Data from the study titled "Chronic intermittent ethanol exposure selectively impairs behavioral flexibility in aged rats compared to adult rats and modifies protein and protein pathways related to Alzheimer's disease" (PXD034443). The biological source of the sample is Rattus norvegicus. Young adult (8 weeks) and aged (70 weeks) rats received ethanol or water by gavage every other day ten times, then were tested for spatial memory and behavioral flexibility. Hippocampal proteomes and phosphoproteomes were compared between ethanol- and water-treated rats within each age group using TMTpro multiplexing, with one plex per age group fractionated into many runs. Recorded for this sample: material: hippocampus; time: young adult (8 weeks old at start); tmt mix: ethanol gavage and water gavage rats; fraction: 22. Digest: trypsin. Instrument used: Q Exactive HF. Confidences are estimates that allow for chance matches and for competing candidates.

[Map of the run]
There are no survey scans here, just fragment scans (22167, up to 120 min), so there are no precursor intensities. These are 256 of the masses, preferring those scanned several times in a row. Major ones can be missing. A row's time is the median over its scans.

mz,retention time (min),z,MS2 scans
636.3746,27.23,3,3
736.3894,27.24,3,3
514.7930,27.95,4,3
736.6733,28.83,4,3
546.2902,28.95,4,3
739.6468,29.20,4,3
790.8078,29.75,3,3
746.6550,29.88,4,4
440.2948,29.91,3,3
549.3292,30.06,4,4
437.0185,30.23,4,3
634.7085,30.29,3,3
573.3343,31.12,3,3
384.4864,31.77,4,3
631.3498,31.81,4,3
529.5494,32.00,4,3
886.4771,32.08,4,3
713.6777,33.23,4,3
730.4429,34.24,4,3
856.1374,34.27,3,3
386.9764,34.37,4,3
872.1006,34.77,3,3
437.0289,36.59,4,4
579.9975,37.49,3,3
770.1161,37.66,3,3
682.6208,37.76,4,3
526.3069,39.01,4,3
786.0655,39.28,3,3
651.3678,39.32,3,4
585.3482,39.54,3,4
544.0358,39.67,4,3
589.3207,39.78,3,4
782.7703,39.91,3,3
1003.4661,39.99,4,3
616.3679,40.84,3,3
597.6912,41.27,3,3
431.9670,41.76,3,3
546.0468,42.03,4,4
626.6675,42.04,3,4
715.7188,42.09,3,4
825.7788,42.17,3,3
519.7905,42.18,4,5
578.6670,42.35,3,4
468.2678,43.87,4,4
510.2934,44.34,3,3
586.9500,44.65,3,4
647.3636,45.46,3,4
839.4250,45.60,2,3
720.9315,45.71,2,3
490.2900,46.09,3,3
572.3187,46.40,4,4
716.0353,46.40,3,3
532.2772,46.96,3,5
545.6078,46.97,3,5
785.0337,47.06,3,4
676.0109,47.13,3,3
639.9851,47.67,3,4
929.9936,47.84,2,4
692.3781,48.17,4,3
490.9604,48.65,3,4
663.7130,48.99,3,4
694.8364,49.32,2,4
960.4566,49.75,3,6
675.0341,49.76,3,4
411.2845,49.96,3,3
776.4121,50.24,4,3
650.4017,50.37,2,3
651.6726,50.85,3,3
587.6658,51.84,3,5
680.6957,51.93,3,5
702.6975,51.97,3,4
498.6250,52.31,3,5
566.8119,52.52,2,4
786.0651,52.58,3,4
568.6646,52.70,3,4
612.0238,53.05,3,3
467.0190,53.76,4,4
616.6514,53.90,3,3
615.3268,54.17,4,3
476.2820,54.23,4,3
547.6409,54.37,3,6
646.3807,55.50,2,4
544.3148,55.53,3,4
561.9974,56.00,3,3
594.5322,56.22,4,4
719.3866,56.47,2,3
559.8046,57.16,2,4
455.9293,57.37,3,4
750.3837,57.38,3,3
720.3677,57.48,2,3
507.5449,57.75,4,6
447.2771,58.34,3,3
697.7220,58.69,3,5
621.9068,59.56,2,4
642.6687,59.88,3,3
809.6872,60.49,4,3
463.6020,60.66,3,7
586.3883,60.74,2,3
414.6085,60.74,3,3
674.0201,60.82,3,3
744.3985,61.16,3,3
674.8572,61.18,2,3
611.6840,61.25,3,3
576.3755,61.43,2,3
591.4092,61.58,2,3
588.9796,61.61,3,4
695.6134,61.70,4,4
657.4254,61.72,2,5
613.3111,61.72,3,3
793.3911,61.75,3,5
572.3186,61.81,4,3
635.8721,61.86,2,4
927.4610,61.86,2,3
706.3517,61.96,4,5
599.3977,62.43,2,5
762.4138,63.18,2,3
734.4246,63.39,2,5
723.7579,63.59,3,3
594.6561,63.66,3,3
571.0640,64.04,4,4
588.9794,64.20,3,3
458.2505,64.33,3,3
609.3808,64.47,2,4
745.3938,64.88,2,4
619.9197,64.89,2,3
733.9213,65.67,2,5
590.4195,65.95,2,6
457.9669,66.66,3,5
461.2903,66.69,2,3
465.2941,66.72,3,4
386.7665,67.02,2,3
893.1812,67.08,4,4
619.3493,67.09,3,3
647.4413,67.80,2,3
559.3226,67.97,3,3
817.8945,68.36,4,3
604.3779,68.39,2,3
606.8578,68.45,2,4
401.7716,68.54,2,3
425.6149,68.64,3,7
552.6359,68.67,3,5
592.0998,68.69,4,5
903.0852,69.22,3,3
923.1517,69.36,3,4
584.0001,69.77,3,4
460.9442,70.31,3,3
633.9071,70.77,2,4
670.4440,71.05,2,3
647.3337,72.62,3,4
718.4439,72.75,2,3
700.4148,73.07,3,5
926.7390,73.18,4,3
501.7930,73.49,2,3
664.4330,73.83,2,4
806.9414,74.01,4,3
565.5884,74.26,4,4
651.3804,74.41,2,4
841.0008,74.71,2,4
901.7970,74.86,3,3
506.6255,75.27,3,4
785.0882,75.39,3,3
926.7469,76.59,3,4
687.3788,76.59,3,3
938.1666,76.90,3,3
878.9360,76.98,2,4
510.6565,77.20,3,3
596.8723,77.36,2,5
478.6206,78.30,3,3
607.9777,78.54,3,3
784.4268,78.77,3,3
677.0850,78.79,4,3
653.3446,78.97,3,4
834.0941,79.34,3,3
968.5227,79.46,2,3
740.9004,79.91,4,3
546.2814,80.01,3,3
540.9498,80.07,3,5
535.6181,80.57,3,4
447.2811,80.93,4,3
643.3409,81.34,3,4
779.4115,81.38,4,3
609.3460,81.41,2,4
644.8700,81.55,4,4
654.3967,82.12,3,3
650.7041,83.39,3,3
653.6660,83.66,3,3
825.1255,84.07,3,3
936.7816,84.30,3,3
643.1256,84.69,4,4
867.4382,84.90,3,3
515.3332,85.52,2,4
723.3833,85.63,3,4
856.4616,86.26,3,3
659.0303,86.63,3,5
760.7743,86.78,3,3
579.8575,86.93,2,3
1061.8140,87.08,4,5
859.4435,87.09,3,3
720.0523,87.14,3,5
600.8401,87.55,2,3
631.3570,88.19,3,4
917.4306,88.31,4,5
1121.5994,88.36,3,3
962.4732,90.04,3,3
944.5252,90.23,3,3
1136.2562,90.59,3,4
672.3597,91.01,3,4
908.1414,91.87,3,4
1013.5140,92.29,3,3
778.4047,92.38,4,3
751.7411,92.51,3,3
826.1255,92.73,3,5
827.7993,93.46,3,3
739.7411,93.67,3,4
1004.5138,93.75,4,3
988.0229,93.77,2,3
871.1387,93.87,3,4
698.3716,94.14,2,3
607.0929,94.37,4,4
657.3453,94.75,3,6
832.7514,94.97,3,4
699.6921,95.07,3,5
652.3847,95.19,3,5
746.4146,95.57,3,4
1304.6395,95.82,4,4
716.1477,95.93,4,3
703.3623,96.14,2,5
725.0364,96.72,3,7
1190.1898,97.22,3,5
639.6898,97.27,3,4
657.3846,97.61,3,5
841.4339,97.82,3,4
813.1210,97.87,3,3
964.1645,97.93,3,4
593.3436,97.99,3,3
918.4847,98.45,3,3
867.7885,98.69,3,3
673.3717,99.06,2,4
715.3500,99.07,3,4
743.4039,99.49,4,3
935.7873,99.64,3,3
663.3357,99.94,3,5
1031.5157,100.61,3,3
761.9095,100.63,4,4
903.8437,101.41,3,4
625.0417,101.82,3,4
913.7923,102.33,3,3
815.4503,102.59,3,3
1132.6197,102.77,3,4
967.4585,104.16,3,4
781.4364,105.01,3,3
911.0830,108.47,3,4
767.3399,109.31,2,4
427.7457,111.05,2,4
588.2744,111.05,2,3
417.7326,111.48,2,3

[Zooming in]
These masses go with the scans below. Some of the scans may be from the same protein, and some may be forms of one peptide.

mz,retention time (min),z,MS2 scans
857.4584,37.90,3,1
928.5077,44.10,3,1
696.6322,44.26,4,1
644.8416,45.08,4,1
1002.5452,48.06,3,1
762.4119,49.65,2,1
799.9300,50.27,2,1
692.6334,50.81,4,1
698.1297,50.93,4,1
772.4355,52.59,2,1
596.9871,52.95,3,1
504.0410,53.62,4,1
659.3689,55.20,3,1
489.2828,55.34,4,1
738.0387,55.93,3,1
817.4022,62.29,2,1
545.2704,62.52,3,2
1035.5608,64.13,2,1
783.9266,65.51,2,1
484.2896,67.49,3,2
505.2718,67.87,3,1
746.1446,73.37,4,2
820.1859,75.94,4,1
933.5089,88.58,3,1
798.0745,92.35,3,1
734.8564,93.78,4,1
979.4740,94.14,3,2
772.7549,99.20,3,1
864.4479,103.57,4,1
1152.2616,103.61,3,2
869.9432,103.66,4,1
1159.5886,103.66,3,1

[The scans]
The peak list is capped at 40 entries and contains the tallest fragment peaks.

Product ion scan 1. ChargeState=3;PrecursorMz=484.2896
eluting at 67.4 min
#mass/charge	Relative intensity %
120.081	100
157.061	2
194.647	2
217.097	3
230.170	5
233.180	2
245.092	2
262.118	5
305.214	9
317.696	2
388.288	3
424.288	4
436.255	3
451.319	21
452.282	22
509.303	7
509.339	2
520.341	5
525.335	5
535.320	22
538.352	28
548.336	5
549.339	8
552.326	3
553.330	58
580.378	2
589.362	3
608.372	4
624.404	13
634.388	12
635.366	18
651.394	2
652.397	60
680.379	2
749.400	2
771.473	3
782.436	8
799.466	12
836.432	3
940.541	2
Fragment assignments:
y1	451.319
y2	538.352
b1	452.282
b2	553.330
b3	652.397
b4	799.466
y2-H2O	520.341
y3-NH3	635.366
y3-H2O++	317.696
y4-NH3	782.436
b2-H2O	535.320
b3-H2O	634.388
a1	424.288
a2	525.335
a3	624.404
a4	771.473
internal FN	262.118
imm(F)	120.081
cleaved tag	305.214
Matches:
1. (+304.21)-FTVFNSK(+304.21), confident

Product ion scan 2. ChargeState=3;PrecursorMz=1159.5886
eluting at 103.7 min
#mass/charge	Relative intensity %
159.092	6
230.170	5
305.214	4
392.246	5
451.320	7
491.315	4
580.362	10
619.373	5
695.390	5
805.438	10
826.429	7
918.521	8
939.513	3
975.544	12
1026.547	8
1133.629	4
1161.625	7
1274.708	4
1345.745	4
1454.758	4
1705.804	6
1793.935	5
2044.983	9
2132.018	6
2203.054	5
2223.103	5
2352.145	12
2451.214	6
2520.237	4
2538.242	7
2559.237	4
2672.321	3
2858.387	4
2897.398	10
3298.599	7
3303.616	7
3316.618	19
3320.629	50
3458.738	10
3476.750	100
Fragment assignments:
y1	451.320
y2	580.362
y3	695.390
y4	826.429
y5	939.513
y6	1026.547
y15	2044.983
y16	2132.018
y17	2203.054
y20	2559.237
y21	2672.321
y23	2858.387
b1	392.246
b2	491.315
b3	619.373
b5	805.438
b6	918.521
b7	975.544
b8	1161.625
b9	1274.708
b10	1345.745
b14	1793.935
b18	2223.103
b19	2352.145
b20	2451.214
b21	2538.242
b24	2897.398
b21-H2O	2520.237
a8	1133.629
prec	3476.750
imm(W)	159.092
cleaved tag	305.214
Matches:
1. (+304.21)-SVQGELGWIASPLEGGWEEVSIMDEK(+304.21) with a sodium ion in place of a proton (+21.982 Da); the site is not settled, probable

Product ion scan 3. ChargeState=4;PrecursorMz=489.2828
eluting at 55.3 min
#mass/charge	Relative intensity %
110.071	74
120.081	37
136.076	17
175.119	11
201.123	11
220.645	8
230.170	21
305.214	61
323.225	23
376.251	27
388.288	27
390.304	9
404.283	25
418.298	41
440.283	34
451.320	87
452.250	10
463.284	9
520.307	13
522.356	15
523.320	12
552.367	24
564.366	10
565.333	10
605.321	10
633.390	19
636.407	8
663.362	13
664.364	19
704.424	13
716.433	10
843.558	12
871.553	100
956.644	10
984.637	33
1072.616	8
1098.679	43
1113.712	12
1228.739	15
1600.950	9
Fragment assignments:
y1	451.320
y2	522.356
b1	418.298
b3	633.390
b4	704.424
a1	390.304
cleaved tag	305.214
Matches:
1. (+304.21)-LSQAEEATVAQAK(+304.21), probable

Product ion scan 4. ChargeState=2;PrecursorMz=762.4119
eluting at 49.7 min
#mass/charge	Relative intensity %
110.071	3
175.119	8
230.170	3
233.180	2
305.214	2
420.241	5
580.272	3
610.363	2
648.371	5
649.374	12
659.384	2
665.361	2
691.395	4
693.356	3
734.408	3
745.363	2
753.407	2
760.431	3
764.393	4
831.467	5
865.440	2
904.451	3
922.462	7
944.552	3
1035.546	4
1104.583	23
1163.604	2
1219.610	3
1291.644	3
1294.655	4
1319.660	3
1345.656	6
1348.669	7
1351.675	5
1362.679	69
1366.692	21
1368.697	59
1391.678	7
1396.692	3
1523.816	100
Fragment assignments:
y1	175.119
y6	659.384
y7	760.431
y8	831.467
y9	944.552
y10	1104.583
b1	420.241
b2	580.272
b3	693.356
b4	764.393
b5	865.440
b6	922.462
b7	1035.546
b8	1163.604
b6-H2O	904.451
a3	665.361
prec-H2O++	753.407
prec	1523.816
cleaved tag	305.214
Matches:
1. (+304.21)-DC(+57.02)IATGIQSVR, confident

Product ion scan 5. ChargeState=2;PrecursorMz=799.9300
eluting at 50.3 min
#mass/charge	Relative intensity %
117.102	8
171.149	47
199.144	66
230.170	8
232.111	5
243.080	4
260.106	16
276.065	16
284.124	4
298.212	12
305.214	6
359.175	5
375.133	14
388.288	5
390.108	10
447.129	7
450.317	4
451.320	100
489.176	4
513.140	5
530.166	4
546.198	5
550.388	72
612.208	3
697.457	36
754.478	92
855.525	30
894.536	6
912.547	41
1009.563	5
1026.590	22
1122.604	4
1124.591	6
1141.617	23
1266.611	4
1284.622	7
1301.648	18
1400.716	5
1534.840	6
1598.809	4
Fragment assignments:
y1	451.320
y2	550.388
y3	697.457
y4	754.478
y5	855.525
y6	912.547
y7	1026.590
y8	1141.617
y9	1301.648
y10	1400.716
b2	199.144
b3	298.212
y6-H2O	894.536
y7-NH3	1009.563
y8-NH3	1124.591
y9-NH3	1284.622
a2	171.149
internal VC(+57.02)-CO	232.111
internal VC(+57.02)	260.106
internal C(+57.02)D	276.065
internal VVC(+57.02)	359.175
internal VC(+57.02)D	375.133
internal C(+57.02)DN	390.108
internal C(+57.02)DNG	447.129
internal VC(+57.02)DN	489.176
cleaved tag	305.214
Matches:
1. VVVC(+57.02)DNGTGFVK(+304.21), confident

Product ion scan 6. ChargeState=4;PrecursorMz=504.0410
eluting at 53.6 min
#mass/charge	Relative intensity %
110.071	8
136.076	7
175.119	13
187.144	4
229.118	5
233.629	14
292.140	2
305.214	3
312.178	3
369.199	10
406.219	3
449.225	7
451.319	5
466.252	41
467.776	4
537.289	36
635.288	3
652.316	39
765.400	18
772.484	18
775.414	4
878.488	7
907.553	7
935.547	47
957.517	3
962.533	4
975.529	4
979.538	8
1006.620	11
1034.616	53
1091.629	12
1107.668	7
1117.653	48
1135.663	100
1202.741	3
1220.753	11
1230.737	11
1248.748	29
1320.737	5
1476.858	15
Fragment assignments: nothing assigned
Matches: not identified

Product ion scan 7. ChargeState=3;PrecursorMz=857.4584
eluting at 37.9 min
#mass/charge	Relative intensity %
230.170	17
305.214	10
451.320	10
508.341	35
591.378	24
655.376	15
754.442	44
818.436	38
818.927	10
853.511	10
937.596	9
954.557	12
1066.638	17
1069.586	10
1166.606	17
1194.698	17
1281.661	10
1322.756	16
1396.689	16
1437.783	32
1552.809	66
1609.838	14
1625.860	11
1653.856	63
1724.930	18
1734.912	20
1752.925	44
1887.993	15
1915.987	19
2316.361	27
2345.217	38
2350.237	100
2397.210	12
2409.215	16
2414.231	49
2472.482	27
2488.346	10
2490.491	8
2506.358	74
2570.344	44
Fragment assignments:
y1	451.320
y2	508.341
y3	655.376
y4	818.436
b3	937.596
b4	1066.638
b5	1194.698
b6	1322.756
b7	1437.783
b8	1552.809
b9	1653.856
b10	1752.925
b11	1915.987
y3-CH4SO	591.378
y4-CH4SO	754.442
y5-CH4SO	853.511
y6-CH4SO	954.557
y7-CH4SO	1069.586
b10-H2O	1734.912
a9	1625.860
a10	1724.930
a11	1887.993
prec	2570.344
cleaved tag	305.214
Matches:
1. (+304.21)-AK(+304.21)EEQQDDTVYM(+15.99)GK(+304.21), confident

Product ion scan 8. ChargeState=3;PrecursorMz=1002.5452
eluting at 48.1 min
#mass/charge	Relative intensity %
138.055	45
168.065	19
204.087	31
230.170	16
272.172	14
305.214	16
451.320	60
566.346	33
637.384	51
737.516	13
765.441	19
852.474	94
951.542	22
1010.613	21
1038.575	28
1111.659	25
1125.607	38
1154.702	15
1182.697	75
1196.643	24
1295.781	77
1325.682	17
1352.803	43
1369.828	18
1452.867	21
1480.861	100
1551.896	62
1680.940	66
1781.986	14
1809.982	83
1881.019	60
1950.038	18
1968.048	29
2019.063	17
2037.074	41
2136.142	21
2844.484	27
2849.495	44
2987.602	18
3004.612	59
Fragment assignments:
y1	451.320
y2	566.346
y3	637.384
y4	765.441
y5	852.474
y6	951.542
y7	1038.575
y8	1125.607
y9	1196.643
y10	1325.682
b1	737.516
b4	1010.613
b5	1111.659
b6	1182.697
b7	1295.781
b8	1352.803
b9	1480.861
b10	1551.896
b11	1680.940
b12	1809.982
b13	1881.019
b14	1968.048
b14-H2O	1950.038
b15-H2O	2037.074
b16-H2O	2136.142
a6	1154.702
a9	1452.867
a12	1781.986
cleaved tag	305.214
Matches:
1. (+304.21)-K(+304.21)SGETALGQAEEASSVSQADK(+304.21), confident

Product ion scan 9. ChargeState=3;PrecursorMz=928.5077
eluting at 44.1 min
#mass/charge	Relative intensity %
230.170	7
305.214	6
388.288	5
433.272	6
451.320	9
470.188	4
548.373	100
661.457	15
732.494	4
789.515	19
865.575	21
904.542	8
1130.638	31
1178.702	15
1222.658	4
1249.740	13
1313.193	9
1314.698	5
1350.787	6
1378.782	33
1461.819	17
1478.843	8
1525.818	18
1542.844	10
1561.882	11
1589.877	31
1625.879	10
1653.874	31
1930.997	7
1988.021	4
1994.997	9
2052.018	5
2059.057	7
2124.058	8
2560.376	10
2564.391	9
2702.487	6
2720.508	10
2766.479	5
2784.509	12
Fragment assignments:
y1	451.320
y2	548.373
y3	661.457
y4	732.494
y5	789.515
y6	904.542
y8	1130.638
b1	433.272
b2	865.575
b5	1178.702
b6	1249.740
b7	1378.782
b8	1525.818
b9	1653.874
b12	1994.997
b13	2052.018
b8-CH4SO	1461.819
b9-CH4SO	1589.877
b12-CH4SO	1930.997
b13-CH4SO	1988.021
b14-CH4SO	2059.057
a7	1350.787
a9	1625.879
internal QPED	470.188
cleaved tag	305.214
Matches:
1. (+304.21)-QK(+304.21)PSEAEM(+15.99)QPEDGALPK(+304.21), confident

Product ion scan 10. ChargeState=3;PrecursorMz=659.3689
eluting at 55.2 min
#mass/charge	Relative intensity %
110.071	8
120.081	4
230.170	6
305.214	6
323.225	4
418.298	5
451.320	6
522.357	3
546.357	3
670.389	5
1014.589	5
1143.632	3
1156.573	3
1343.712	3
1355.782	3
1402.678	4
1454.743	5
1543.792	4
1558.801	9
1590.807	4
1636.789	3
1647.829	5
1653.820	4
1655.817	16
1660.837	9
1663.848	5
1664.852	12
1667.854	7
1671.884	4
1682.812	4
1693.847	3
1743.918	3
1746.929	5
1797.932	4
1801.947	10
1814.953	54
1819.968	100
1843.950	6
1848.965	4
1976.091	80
Fragment assignments:
y1	451.320
y2	522.357
y8	1143.632
y10	1343.712
y12	1558.801
b1	418.298
b8	1156.573
b11	1454.743
prec	1976.091
cleaved tag	305.214
Matches:
1. (+304.21)-LSQAEEATVAQAK(+304.21), carrying a sodium ion in place of a proton (+21.982 Da) at an undetermined site, possible

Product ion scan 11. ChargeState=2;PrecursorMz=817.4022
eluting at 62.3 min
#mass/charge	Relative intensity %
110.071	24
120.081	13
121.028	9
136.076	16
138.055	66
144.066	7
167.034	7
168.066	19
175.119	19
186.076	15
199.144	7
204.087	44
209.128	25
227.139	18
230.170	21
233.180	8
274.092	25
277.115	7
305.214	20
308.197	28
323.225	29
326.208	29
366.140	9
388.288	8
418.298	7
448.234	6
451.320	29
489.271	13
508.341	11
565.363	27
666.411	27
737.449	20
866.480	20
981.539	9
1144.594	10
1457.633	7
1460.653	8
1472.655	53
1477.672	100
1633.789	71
Fragment assignments:
y1	175.119
y3	448.234
prec	1633.789
imm(F)	120.081
cleaved tag	305.214
Matches:
1. (+304.21)-GFQGSFEELC(+57.02)R, possible

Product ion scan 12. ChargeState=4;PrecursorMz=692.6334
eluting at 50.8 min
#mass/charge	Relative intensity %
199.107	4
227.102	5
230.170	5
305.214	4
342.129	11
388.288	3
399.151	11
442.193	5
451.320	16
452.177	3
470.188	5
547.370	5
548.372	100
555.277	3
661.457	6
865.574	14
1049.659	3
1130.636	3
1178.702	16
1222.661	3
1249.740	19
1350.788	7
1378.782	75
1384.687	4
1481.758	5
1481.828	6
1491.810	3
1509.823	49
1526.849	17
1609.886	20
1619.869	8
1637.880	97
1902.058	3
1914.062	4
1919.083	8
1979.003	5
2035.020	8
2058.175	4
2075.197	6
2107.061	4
Compared with scan 9, the neutral mass is about 16.00 Da lighter. The peaks in common include scan 9's b2, b5, b6, b7, y1, y2, y3 and y8. Moved by the same mass: that scan's b8 to 1509.823, b9 to 1637.880, b12 to 1979.003.
Fragment assignments:
y1	451.320
y2	548.372
y3	661.457
y8	1130.636
b2	865.574
b4	1049.659
b5	1178.702
b6	1249.740
b7	1378.782
b8	1509.823
b9	1637.880
b12	1979.003
b14	2107.061
b8-H2O	1491.810
b9-H2O	1619.869
a7	1350.788
a8	1481.828
a9	1609.886
internal PE-CO	199.107
internal PE	227.102
internal PED	342.129
internal PEDG	399.151
internal QPED	470.188
cleaved tag	305.214
Matches:
1. (+304.21)-QK(+304.21)PSEAEMQPEDGALPK(+304.21), confident

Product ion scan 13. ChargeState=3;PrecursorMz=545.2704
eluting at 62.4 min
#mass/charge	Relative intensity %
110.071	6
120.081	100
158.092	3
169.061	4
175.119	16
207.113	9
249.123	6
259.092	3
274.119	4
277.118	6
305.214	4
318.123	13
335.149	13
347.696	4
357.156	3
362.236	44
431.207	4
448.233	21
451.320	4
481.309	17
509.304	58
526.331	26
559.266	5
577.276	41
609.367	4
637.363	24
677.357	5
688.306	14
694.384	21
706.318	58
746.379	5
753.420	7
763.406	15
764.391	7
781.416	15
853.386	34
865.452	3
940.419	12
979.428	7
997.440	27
Fragment assignments:
y1	175.119
y2	335.149
y3	448.233
y4	577.276
y5	706.318
y6	853.386
y7	940.419
y8	997.440
b1	362.236
b2	509.304
b3	637.363
b4	694.384
b5	781.416
y1-NH3	158.092
y2-NH3	318.123
y3-NH3	431.207
y4-H2O	559.266
y5-H2O	688.306
y8-H2O	979.428
b4-NH3	677.357
b5-H2O	763.406
b5-NH3	764.391
a2	481.309
a3	609.367
a5	753.420
internal FE-CO	249.123
internal EE	259.092
internal FE	277.118
imm(F)	120.081
cleaved tag	305.214
Matches:
1. (+304.21)-GFQGSFEELC(+57.02)R, confident

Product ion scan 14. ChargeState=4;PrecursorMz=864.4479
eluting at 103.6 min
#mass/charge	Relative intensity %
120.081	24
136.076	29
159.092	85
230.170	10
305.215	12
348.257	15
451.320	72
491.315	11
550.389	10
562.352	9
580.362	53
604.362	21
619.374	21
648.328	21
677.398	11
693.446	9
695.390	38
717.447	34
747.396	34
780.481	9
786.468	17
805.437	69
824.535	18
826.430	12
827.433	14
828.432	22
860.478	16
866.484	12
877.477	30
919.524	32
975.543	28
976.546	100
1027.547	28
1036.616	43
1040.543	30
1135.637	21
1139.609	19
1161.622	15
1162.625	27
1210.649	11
Compared with scan 2, this peptide measures about 21.98 Da lighter. Recurring here: scan 2's b3, b5, b7, b8, y1, y2, y3 and y4.
Fragment assignments:
y1	451.320
y2	580.362
y3	695.390
y4	826.430
b2	491.315
b3	619.374
b5	805.437
b7	975.543
b8	1161.622
y2-H2O	562.352
imm(W)	159.092
cleaved tag	305.215
Matches:
1. (+304.21)-SVQGELGWIASPLEGGWEEVSIMDEK(+304.21), probable

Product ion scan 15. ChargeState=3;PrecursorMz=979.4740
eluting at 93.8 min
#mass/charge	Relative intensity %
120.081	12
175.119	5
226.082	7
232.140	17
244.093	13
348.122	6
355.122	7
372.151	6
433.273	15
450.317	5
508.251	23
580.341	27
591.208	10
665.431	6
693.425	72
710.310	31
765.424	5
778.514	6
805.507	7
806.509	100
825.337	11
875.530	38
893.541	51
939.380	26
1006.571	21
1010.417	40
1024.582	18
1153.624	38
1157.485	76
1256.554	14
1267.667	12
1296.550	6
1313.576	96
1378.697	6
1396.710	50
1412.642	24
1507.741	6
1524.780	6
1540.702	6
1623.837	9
Fragment assignments:
y1	175.119
y2	232.140
y4	508.251
y6	710.310
y7	825.337
y8	939.380
y9	1010.417
y10	1157.485
y11	1256.554
y12	1313.576
y13	1412.642
y14	1540.702
b1	433.273
b2	580.341
b3	693.425
b4	806.509
b5	893.541
b6	1024.582
b7	1153.624
b8	1267.667
b9	1396.710
b10	1524.780
b11	1623.837
y12-NH3	1296.550
b5-H2O	875.530
b6-H2O	1006.571
b9-H2O	1378.697
b10-NH3	1507.741
a3	665.431
a4	778.514
internal EN-H2O	226.082
internal EN	244.093
internal SME	348.122
internal NEQ	372.151
imm(F)	120.081
Matches:
1. (+304.21)-QFLISMENEQVGVFANDSDFEGR, confident

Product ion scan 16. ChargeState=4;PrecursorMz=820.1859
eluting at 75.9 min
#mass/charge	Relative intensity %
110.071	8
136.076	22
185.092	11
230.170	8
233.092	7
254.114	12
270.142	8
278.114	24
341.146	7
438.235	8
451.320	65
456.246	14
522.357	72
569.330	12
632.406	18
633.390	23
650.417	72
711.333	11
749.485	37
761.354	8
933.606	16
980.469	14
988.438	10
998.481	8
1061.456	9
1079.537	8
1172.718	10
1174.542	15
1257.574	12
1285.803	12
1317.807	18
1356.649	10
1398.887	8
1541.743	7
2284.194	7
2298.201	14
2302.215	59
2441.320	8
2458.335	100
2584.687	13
Fragment assignments:
y1	451.320
y2	522.357
y3	650.417
y4	749.485
y6	933.606
y10	1317.807
b2	278.114
b9	988.438
b11	1174.542
y3-H2O	632.406
y3-NH3	633.390
b12-H2O	1257.574
b13-H2O	1356.649
internal PS	185.092
internal PDQ	341.146
internal PSSIA	456.246
internal PSSIAL	569.330
imm(Y)	136.076
Matches:
1. YNPSPDQSVSVTVTTNQAAPSSIALVQAK(+304.21), probable

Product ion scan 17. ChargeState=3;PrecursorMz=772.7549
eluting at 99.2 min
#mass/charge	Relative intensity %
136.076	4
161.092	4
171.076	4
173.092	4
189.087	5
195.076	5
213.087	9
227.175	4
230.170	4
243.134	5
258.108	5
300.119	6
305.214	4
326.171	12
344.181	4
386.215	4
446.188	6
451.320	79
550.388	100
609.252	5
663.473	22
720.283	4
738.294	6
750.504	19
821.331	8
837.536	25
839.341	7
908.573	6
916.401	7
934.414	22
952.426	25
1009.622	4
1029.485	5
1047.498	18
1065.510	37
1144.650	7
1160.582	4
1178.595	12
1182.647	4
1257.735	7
Fragment assignments:
y1	451.320
y2	550.388
y3	663.473
y4	750.504
y5	837.536
y6	908.573
y7	1009.622
b2	189.087
b4	446.188
b5	609.252
b6	738.294
b7	839.341
b8	952.426
b9	1065.510
b10	1178.595
b2-H2O	171.076
b3-H2O	300.119
b6-H2O	720.283
b7-H2O	821.331
b8-H2O	934.414
b9-H2O	1047.498
b10-H2O	1160.582
a2	161.092
internal TA	173.092
internal LL	227.175
internal IE	243.134
internal EQ	258.108
internal ETL-H2O	326.171
internal ETL	344.181
imm(Y)	136.076
cleaved tag	305.214
Matches:
1. TSEQYETLLIETASSLVK(+304.21), confident

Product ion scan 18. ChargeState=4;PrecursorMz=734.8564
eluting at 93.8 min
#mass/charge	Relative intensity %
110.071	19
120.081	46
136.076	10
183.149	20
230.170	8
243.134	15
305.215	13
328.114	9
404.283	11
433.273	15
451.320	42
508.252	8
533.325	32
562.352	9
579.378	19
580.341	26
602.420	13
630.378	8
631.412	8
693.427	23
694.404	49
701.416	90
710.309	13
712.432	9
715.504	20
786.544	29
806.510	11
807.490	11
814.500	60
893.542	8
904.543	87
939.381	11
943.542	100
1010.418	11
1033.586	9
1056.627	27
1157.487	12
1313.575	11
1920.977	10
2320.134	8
The same neutral mass as scan 15, at another charge and at about the same time. Recurring here: that scan's b4, b5, y4, y6, y8, y9, y10 and y12.
Fragment assignments:
y4	508.252
y6	710.309
y8	939.381
y9	1010.418
y10	1157.487
y12	1313.575
b1	433.273
b2	580.341
b3	693.427
b4	806.510
b5	893.542
imm(F)	120.081
cleaved tag	305.215
Matches:
1. (+304.21)-QFLISMENEQVGVFANDSDFEGR, confident

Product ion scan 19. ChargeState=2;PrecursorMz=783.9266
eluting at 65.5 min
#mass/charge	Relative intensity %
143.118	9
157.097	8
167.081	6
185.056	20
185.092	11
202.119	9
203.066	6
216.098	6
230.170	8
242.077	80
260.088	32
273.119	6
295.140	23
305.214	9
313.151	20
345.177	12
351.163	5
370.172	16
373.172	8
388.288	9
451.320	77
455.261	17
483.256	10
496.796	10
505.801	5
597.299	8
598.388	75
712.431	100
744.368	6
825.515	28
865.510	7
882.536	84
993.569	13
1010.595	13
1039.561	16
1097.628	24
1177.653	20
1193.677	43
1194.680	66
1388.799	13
Fragment assignments:
y1	451.320
y2	598.388
y3	712.431
y4	825.515
y5	882.536
y6	1010.595
y6++	505.801
y7	1097.628
y8	1194.680
b2	203.066
b3	260.088
b4	373.172
y5-NH3	865.510
y6-NH3	993.569
y8-NH3	1177.653
b2-H2O	185.056
b3-H2O	242.077
a4	345.177
internal PS-CO	157.097
internal PS-H2O	167.081
internal PS	185.092
internal SQ	216.098
internal SQG	273.119
internal PSQ-H2O	295.140
internal PSQ	313.151
internal PSQG	370.172
internal PSQGL	483.256
internal PSQGLN	597.299
cleaved tag	305.214
Matches:
1. DSGLPSQGLNFK(+304.21), confident

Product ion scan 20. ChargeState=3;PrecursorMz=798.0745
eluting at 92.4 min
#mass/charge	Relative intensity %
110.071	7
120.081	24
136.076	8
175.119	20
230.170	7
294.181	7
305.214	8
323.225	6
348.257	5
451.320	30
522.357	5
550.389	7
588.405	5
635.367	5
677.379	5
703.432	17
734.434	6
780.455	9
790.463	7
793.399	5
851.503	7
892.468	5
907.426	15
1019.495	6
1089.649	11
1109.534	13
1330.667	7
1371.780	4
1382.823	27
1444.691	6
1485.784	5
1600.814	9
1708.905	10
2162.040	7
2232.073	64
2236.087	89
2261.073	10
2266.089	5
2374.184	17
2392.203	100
Fragment assignments: nothing assigned
Matches: no confident match

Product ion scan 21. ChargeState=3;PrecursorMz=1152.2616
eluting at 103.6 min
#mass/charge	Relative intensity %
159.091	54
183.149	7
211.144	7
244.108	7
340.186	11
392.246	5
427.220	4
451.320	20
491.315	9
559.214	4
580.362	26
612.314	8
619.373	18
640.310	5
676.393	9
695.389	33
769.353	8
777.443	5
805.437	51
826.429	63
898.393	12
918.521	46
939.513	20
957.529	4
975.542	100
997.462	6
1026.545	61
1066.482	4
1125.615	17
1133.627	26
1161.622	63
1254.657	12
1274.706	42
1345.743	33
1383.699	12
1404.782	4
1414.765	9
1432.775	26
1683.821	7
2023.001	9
Same neutral mass as scan 14, in a different charge state and at about the same time. Recurring here: scan 14's b3, b5, b7, b8, y1, y2, y3 and y4.
Fragment assignments:
y1	451.320
y2	580.362
y3	695.389
y4	826.429
y5	939.513
y6	1026.545
y7	1125.615
y8	1254.657
y9	1383.699
y12	1683.821
y15	2023.001
b1	392.246
b2	491.315
b3	619.373
b4	676.393
b5	805.437
b6	918.521
b7	975.542
b8	1161.622
b9	1274.706
b10	1345.743
b11	1432.775
b7-H2O	957.529
b11-H2O	1414.765
a5	777.443
a8	1133.627
a11	1404.782
internal PL-CO	183.149
internal PL	211.144
internal GW	244.108
internal PLE	340.186
internal SPLE	427.220
internal PLEGGW	640.310
imm(W)	159.091
Matches:
1. (+304.21)-SVQGELGWIASPLEGGWEEVSIMDEK(+304.21), confident

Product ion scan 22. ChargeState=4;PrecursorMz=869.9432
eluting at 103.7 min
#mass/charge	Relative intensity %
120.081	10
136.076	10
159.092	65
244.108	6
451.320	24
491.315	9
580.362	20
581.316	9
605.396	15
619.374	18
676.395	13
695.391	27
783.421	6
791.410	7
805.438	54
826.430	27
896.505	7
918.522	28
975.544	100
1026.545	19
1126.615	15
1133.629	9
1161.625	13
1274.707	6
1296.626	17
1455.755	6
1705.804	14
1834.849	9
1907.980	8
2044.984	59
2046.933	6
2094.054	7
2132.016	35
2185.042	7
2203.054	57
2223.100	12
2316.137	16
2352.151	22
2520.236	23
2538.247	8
Same neutral mass as scan 2, at another charge and at about the same time. Recurring here: that scan's y1, y2, y3, y4, y6, y15, y16 and y17.
Fragment assignments:
y1	451.320
y2	580.362
y3	695.391
y4	826.430
y6	1026.545
y13	1834.849
y15	2044.984
y16	2132.016
y17	2203.054
y18	2316.137
b2	491.315
b3	619.374
b4	676.395
b5	805.438
b6	918.522
b7	975.544
b8	1161.625
b9	1274.707
b16	1907.980
b17	2094.054
b18	2223.100
b19	2352.151
b21	2538.247
y17-H2O	2185.042
b21-H2O	2520.236
a8	1133.629
internal GW	244.108
imm(W)	159.092
Matches:
1. (+304.21)-SVQGELGWIASPLEGGWEEVSIMDEK(+304.21) with a sodium ion in place of a proton (+21.982 Da); the site is not settled, probable

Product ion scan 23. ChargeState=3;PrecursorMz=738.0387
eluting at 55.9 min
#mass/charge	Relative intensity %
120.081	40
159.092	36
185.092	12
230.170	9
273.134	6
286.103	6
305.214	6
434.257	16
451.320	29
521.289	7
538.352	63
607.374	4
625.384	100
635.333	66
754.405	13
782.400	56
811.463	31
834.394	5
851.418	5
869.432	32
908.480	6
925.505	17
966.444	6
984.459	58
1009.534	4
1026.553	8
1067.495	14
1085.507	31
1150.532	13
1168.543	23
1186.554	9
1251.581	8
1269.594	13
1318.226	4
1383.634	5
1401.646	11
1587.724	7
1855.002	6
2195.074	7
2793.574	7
Fragment assignments:
y1	451.320
y2	538.352
y3	625.384
y4	811.463
y5	925.505
y6	1026.553
b1	434.257
b2	521.289
b3	635.333
b4	782.400
b5	869.432
b6	984.459
b7	1085.507
b8	1186.554
b10	1401.646
b11	1587.724
y3-H2O	607.374
y5-NH3	908.480
y6-NH3	1009.534
b5-H2O	851.418
b6-H2O	966.444
b7-H2O	1067.495
b8-H2O	1168.543
b9-H2O	1269.594
b10-H2O	1383.634
a4	754.405
imm(F)	120.081
imm(W)	159.092
cleaved tag	305.214
Matches:
1. (+304.21)-ESNFSDTTTNWSSK(+304.21), confident

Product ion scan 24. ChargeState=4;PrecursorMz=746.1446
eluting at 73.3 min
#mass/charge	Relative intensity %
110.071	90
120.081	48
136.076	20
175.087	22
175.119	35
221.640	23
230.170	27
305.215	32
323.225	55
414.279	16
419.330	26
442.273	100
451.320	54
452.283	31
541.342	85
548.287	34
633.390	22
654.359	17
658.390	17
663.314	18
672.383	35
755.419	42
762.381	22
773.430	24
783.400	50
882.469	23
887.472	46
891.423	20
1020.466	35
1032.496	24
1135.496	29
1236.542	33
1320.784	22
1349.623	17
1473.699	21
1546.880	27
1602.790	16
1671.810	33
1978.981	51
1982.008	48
Fragment assignments:
y1	451.320
b10	1602.790
b11-H2O	1671.810
b14-H2O	1978.981
imm(H)	110.071
imm(F)	120.081
imm(Y)	136.076
cleaved tag	305.215
Matches:
1. (+304.21)-YPEWLQSHQESIPPEQFEK(+304.21) selected as M+1, unlikely
2. (+304.21)-EIPHVPLYAC(+57.02)ELC(+57.02)ANVMHVIRR, unlikely
The fragments do not clearly separate these candidates.

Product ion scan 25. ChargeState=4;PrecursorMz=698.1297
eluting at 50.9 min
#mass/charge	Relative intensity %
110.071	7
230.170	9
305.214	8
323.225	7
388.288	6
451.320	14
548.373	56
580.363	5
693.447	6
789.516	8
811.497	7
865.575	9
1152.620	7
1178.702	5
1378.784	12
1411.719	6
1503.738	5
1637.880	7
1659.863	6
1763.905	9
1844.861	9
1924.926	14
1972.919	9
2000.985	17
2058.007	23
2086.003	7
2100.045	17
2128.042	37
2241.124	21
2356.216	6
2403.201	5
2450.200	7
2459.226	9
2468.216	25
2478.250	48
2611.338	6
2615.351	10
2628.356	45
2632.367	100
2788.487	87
Relative to scan 12, this peptide measures about 21.99 Da heavier. Recurring here: scan 12's b2, b5, b7, b9, y1 and y2. Moved by the same mass: that scan's b12 to 2000.985, y8 to 1152.620.
Fragment assignments:
y1	451.320
y2	548.373
y5	789.516
y8	1152.620
y10	1411.719
y15	1924.926
b2	865.575
b5	1178.702
b7	1378.784
b9	1637.880
b12	2000.985
b13	2058.007
cleaved tag	305.214
Matches:
1. (+304.21)-QK(+304.21)PSEAEMQPEDGALPK(+304.21) with a sodium ion in place of a proton (+21.982 Da) (unlocalised), probable

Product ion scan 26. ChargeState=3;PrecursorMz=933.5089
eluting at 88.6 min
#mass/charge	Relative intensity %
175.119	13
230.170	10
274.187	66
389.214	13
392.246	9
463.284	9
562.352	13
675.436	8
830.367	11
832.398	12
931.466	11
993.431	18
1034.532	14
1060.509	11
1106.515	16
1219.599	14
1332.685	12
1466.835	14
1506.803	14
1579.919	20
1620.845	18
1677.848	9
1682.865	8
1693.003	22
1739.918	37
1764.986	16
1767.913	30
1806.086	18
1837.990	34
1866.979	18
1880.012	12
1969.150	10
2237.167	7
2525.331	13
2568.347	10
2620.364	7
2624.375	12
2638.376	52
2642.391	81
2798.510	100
Fragment assignments:
y1	175.119
y2	274.187
y3	389.214
y6	830.367
y7	993.431
y8	1106.515
y9	1219.599
y10	1332.685
y11	1764.986
y12	1880.012
y15	2237.167
b1	392.246
b2	463.284
b3	562.352
b4	675.436
b7	1034.532
b8	1466.835
b9	1579.919
b10	1693.003
b11	1806.086
b12	1969.150
b16	2525.331
prec	2798.510
Matches:
1. (+304.21)-SAVLEDDK(+304.21)LLLYYYDDVR, confident

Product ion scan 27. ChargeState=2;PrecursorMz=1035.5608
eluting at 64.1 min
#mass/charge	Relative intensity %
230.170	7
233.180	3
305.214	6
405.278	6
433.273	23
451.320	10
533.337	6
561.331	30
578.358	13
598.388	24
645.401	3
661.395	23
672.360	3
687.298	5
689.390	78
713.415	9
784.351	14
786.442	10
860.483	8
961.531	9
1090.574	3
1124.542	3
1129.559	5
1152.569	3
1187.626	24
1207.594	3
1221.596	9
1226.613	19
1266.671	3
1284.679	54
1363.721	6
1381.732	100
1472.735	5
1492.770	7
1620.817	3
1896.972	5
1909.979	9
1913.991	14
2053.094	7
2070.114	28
Fragment assignments:
y1	451.320
y2	598.388
y3	713.415
y4	860.483
y5	961.531
y6	1090.574
y7	1187.626
y8	1284.679
y9	1381.732
b1	433.273
b2	561.331
b3	689.390
b4	786.442
b10	1472.735
y8-H2O	1266.671
y9-H2O	1363.721
y10-NH3	1492.770
y11-NH3	1620.817
b3-NH3	672.360
a1	405.278
a2	533.337
a3	661.395
prec	2070.114
internal PPETFD	687.298
cleaved tag	305.214
Matches:
1. (+304.21)-QQQPPPETFDFK(+304.21), confident

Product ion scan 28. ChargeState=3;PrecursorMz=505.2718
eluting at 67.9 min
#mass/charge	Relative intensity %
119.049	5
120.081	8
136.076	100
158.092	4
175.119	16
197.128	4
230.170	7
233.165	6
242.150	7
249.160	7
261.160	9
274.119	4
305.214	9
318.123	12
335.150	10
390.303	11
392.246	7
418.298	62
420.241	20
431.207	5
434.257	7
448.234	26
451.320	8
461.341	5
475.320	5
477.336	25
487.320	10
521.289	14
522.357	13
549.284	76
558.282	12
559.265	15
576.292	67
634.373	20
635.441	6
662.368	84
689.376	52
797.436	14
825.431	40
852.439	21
Fragment assignments:
y1	175.119
y2	335.150
y3	448.234
y4	576.292
y5	689.376
y6	852.439
b1	420.241
b2	549.284
b3	662.368
b4	825.431
y1-NH3	158.092
y2-NH3	318.123
y3-NH3	431.207
y4-H2O	558.282
y4-NH3	559.265
a1	392.246
a2	521.289
a3	634.373
a4	797.436
internal IQ	242.150
imm(Y)	136.076
cleaved tag	305.214
Matches:
1. (+304.21)-DELYIQLC(+57.02)R, confident

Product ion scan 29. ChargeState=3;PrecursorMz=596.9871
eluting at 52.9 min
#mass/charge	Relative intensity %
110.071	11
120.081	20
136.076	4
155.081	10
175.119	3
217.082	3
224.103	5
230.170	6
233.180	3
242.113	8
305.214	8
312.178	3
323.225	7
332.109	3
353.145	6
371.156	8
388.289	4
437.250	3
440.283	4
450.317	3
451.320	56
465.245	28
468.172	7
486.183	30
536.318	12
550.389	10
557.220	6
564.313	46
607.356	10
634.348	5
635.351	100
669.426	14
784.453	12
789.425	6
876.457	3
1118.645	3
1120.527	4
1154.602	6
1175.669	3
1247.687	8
Fragment assignments:
y1	451.320
y3	669.426
y4	784.453
y8	1154.602
b1	465.245
b2	564.313
b3	635.351
b5	789.425
b6	876.457
b8	1120.527
a1	437.250
a2	536.318
a3	607.356
internal PG	155.081
internal SE	217.082
internal PGS-H2O	224.103
internal PGS	242.113
internal SED	332.109
internal PGSE	371.156
internal PGSED	486.183
internal PGSEDA	557.220
imm(F)	120.081
cleaved tag	305.214
Matches:
1. (+304.21)-C(+57.02)VAPGSEDAFK(+304.21), confident

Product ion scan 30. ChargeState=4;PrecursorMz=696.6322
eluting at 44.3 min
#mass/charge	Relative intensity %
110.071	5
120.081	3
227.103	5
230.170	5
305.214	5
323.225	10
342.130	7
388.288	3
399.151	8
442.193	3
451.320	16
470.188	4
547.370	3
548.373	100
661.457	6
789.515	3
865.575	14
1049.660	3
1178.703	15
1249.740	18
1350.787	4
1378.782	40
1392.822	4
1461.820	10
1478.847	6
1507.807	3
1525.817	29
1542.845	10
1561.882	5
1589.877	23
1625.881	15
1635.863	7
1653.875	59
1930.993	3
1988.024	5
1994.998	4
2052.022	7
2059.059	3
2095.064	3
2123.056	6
The same neutral mass as scan 9, in a different charge state and at about the same time. The peaks in common include that scan's b8, b9, b12, b13, y1, y2, y3 and y5.
Fragment assignments:
y1	451.320
y2	548.373
y3	661.457
y5	789.515
b2	865.575
b4	1049.660
b5	1178.703
b6	1249.740
b7	1378.782
b8	1525.817
b9	1653.875
b12	1994.998
b13	2052.022
b14	2123.056
b8-CH4SO	1461.820
b8-H2O	1507.807
b9-CH4SO	1589.877
b9-H2O	1635.863
b12-CH4SO	1930.993
b13-CH4SO	1988.024
b14-CH4SO	2059.059
a7	1350.787
a9	1625.881
a14	2095.064
internal PE	227.103
internal PED	342.130
internal PEDG	399.151
internal QPED	470.188
cleaved tag	305.214
Matches:
1. (+304.21)-QK(+304.21)PSEAEM(+15.99)QPEDGALPK(+304.21), confident

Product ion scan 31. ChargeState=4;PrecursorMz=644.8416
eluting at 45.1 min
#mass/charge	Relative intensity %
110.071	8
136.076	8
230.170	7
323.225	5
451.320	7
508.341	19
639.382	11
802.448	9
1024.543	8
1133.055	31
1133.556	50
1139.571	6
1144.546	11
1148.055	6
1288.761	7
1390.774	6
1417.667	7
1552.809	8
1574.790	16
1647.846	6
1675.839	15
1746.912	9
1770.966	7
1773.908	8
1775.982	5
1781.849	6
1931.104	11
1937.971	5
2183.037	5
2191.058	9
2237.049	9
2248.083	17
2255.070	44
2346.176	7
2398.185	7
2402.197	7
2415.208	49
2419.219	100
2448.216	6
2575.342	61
Fragment assignments:
y1	451.320
y2	508.341
y3	639.382
y4	802.448
y7	1139.571
b8	1574.790
b9	1675.839
b11	1937.971
a9	1647.846
imm(Y)	136.076
Matches:
1. (+304.21)-AK(+304.21)EEQQDDTVYMGK(+304.21), carrying a sodium ion in place of a proton (+21.982 Da) at an undetermined site, probable

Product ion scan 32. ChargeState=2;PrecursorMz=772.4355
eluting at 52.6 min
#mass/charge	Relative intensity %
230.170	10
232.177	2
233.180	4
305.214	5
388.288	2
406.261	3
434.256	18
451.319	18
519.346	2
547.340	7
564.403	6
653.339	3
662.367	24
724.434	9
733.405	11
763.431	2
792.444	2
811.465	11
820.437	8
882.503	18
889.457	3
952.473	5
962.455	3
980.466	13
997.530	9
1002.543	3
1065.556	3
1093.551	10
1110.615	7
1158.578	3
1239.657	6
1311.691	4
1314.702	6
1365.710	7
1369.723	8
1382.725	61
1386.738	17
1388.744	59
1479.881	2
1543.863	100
Fragment assignments:
y1	451.319
y2	564.403
y3	724.434
y4	811.465
y5	882.503
y6	997.530
y7	1110.615
b1	434.256
b2	547.340
b3	662.367
b4	733.405
b5	820.437
b6	980.466
b7	1093.551
b6-H2O	962.455
a1	406.261
a2	519.346
a5	792.444
a6	952.473
a7	1065.556
prec-H2O++	763.431
prec	1543.863
cleaved tag	305.214
Matches:
1. (+304.21)-EIDASC(+57.02)IK(+304.21), possible
2. (+304.21)-ELDASC(+57.02)IK(+304.21), possible
I/L variants: identical fragment masses.

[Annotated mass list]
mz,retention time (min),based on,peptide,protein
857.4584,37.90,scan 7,(+304.21)-AK(+304.21)EEQQDDTVYM(+15.99)GK(+304.21),Dctn1
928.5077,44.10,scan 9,(+304.21)-QK(+304.21)PSEAEM(+15.99)QPEDGALPK(+304.21),Akap5
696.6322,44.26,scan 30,(+304.21)-QK(+304.21)PSEAEM(+15.99)QPEDGALPK(+304.21),Akap5
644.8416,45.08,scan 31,"(+304.21)-AK(+304.21)EEQQDDTVYMGK(+304.21), carrying a sodium ion in place of a proton (+21.982 Da) at an undetermined site",Dctn1
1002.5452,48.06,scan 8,(+304.21)-K(+304.21)SGETALGQAEEASSVSQADK(+304.21),Akap5
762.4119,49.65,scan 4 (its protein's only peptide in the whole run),(+304.21)-DC(+57.02)IATGIQSVR,Asphd2 (rests on one peptide)
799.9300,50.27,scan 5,VVVC(+57.02)DNGTGFVK(+304.21),Actr2
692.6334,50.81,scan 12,(+304.21)-QK(+304.21)PSEAEMQPEDGALPK(+304.21),Akap5
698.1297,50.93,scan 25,(+304.21)-QK(+304.21)PSEAEMQPEDGALPK(+304.21) + a sodium ion in place of a proton (+21.982 Da) (site open),Akap5
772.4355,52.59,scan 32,(+304.21)-EIDASC(+57.02)IK(+304.21) (I or L uncertain),Epha4
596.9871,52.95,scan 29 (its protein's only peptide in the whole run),(+304.21)-C(+57.02)VAPGSEDAFK(+304.21),Dnajc27 (rests on one peptide)
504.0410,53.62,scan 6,unlabelled,-
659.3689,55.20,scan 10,"(+304.21)-LSQAEEATVAQAK(+304.21) plus a sodium ion in place of a proton (+21.982 Da), site not determined (only a guess)","Akap5, if the peptide is right"
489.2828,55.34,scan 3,(+304.21)-LSQAEEATVAQAK(+304.21),Akap5
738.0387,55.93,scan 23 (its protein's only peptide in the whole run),(+304.21)-ESNFSDTTTNWSSK(+304.21),Lmbrd2 (rests on one peptide)
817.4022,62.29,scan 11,(+304.21)-GFQGSFEELC(+57.02)R (uncertain),"Acsl1, if the peptide is right"
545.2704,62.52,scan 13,(+304.21)-GFQGSFEELC(+57.02)R,Acsl1
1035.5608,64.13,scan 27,(+304.21)-QQQPPPETFDFK(+304.21),Dctn1
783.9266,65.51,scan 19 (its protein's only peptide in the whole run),DSGLPSQGLNFK(+304.21),Dlg1 (rests on one peptide)
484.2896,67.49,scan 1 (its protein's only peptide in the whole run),(+304.21)-FTVFNSK(+304.21),Emb (rests on one peptide)
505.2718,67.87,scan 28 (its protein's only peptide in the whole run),(+304.21)-DELYIQLC(+57.02)R,Arhgap39 (rests on one peptide)
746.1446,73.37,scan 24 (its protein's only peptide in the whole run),(+304.21)-YPEWLQSHQESIPPEQFEK(+304.21) selected as M+1 (only a guess),"Pex19, if the peptide is right (rests on one peptide)"
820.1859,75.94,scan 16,YNPSPDQSVSVTVTTNQAAPSSIALVQAK(+304.21),Epha4
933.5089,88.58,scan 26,(+304.21)-SAVLEDDK(+304.21)LLLYYYDDVR,Acsl1
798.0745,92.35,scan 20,unlabelled,-
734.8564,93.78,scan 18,(+304.21)-QFLISMENEQVGVFANDSDFEGR,Akap5
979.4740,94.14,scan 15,(+304.21)-QFLISMENEQVGVFANDSDFEGR,Akap5
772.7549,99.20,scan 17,TSEQYETLLIETASSLVK(+304.21),Akap5
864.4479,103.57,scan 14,(+304.21)-SVQGELGWIASPLEGGWEEVSIMDEK(+304.21),Epha4
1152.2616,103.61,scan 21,(+304.21)-SVQGELGWIASPLEGGWEEVSIMDEK(+304.21),Epha4
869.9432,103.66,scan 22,"(+304.21)-SVQGELGWIASPLEGGWEEVSIMDEK(+304.21) plus a sodium ion in place of a proton (+21.982 Da), site not determined",Epha4
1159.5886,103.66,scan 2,(+304.21)-SVQGELGWIASPLEGGWEEVSIMDEK(+304.21) + a sodium ion in place of a proton (+21.982 Da) (site open),Epha4

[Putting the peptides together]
- Scans 2, 14, 16, 21, 22 and 32: 3 peptides of receptor protein-tyrosine kinase (Epha4, D3ZZK3). These scans cover residues 38-63, 422-450 and 615-622 of its 986 residues.
- Scans 3, 8, 9, 12, 15, 17, 18, 25 and 30: 5 peptides of A-kinase anchor protein 5 (Akap5, P24587). These scans cover residues 96-112, 299-319, 350-362 and 648-688 of its 714 residues. Scan 10 may belong here too.
- Scans 7, 27 and 31: 2 peptides of Dynactin subunit 1 (Dctn1, P28023). These scans cover residues 544-555 and 1236-1249 of its 1280 residues.
- Scans 13 and 26: 2 peptides of Long-chain-fatty-acid--CoA ligase 1 (Acsl1, P18163). These scans cover residues 74-91 and 617-627 of its 699 residues. Scan 11 may belong here too.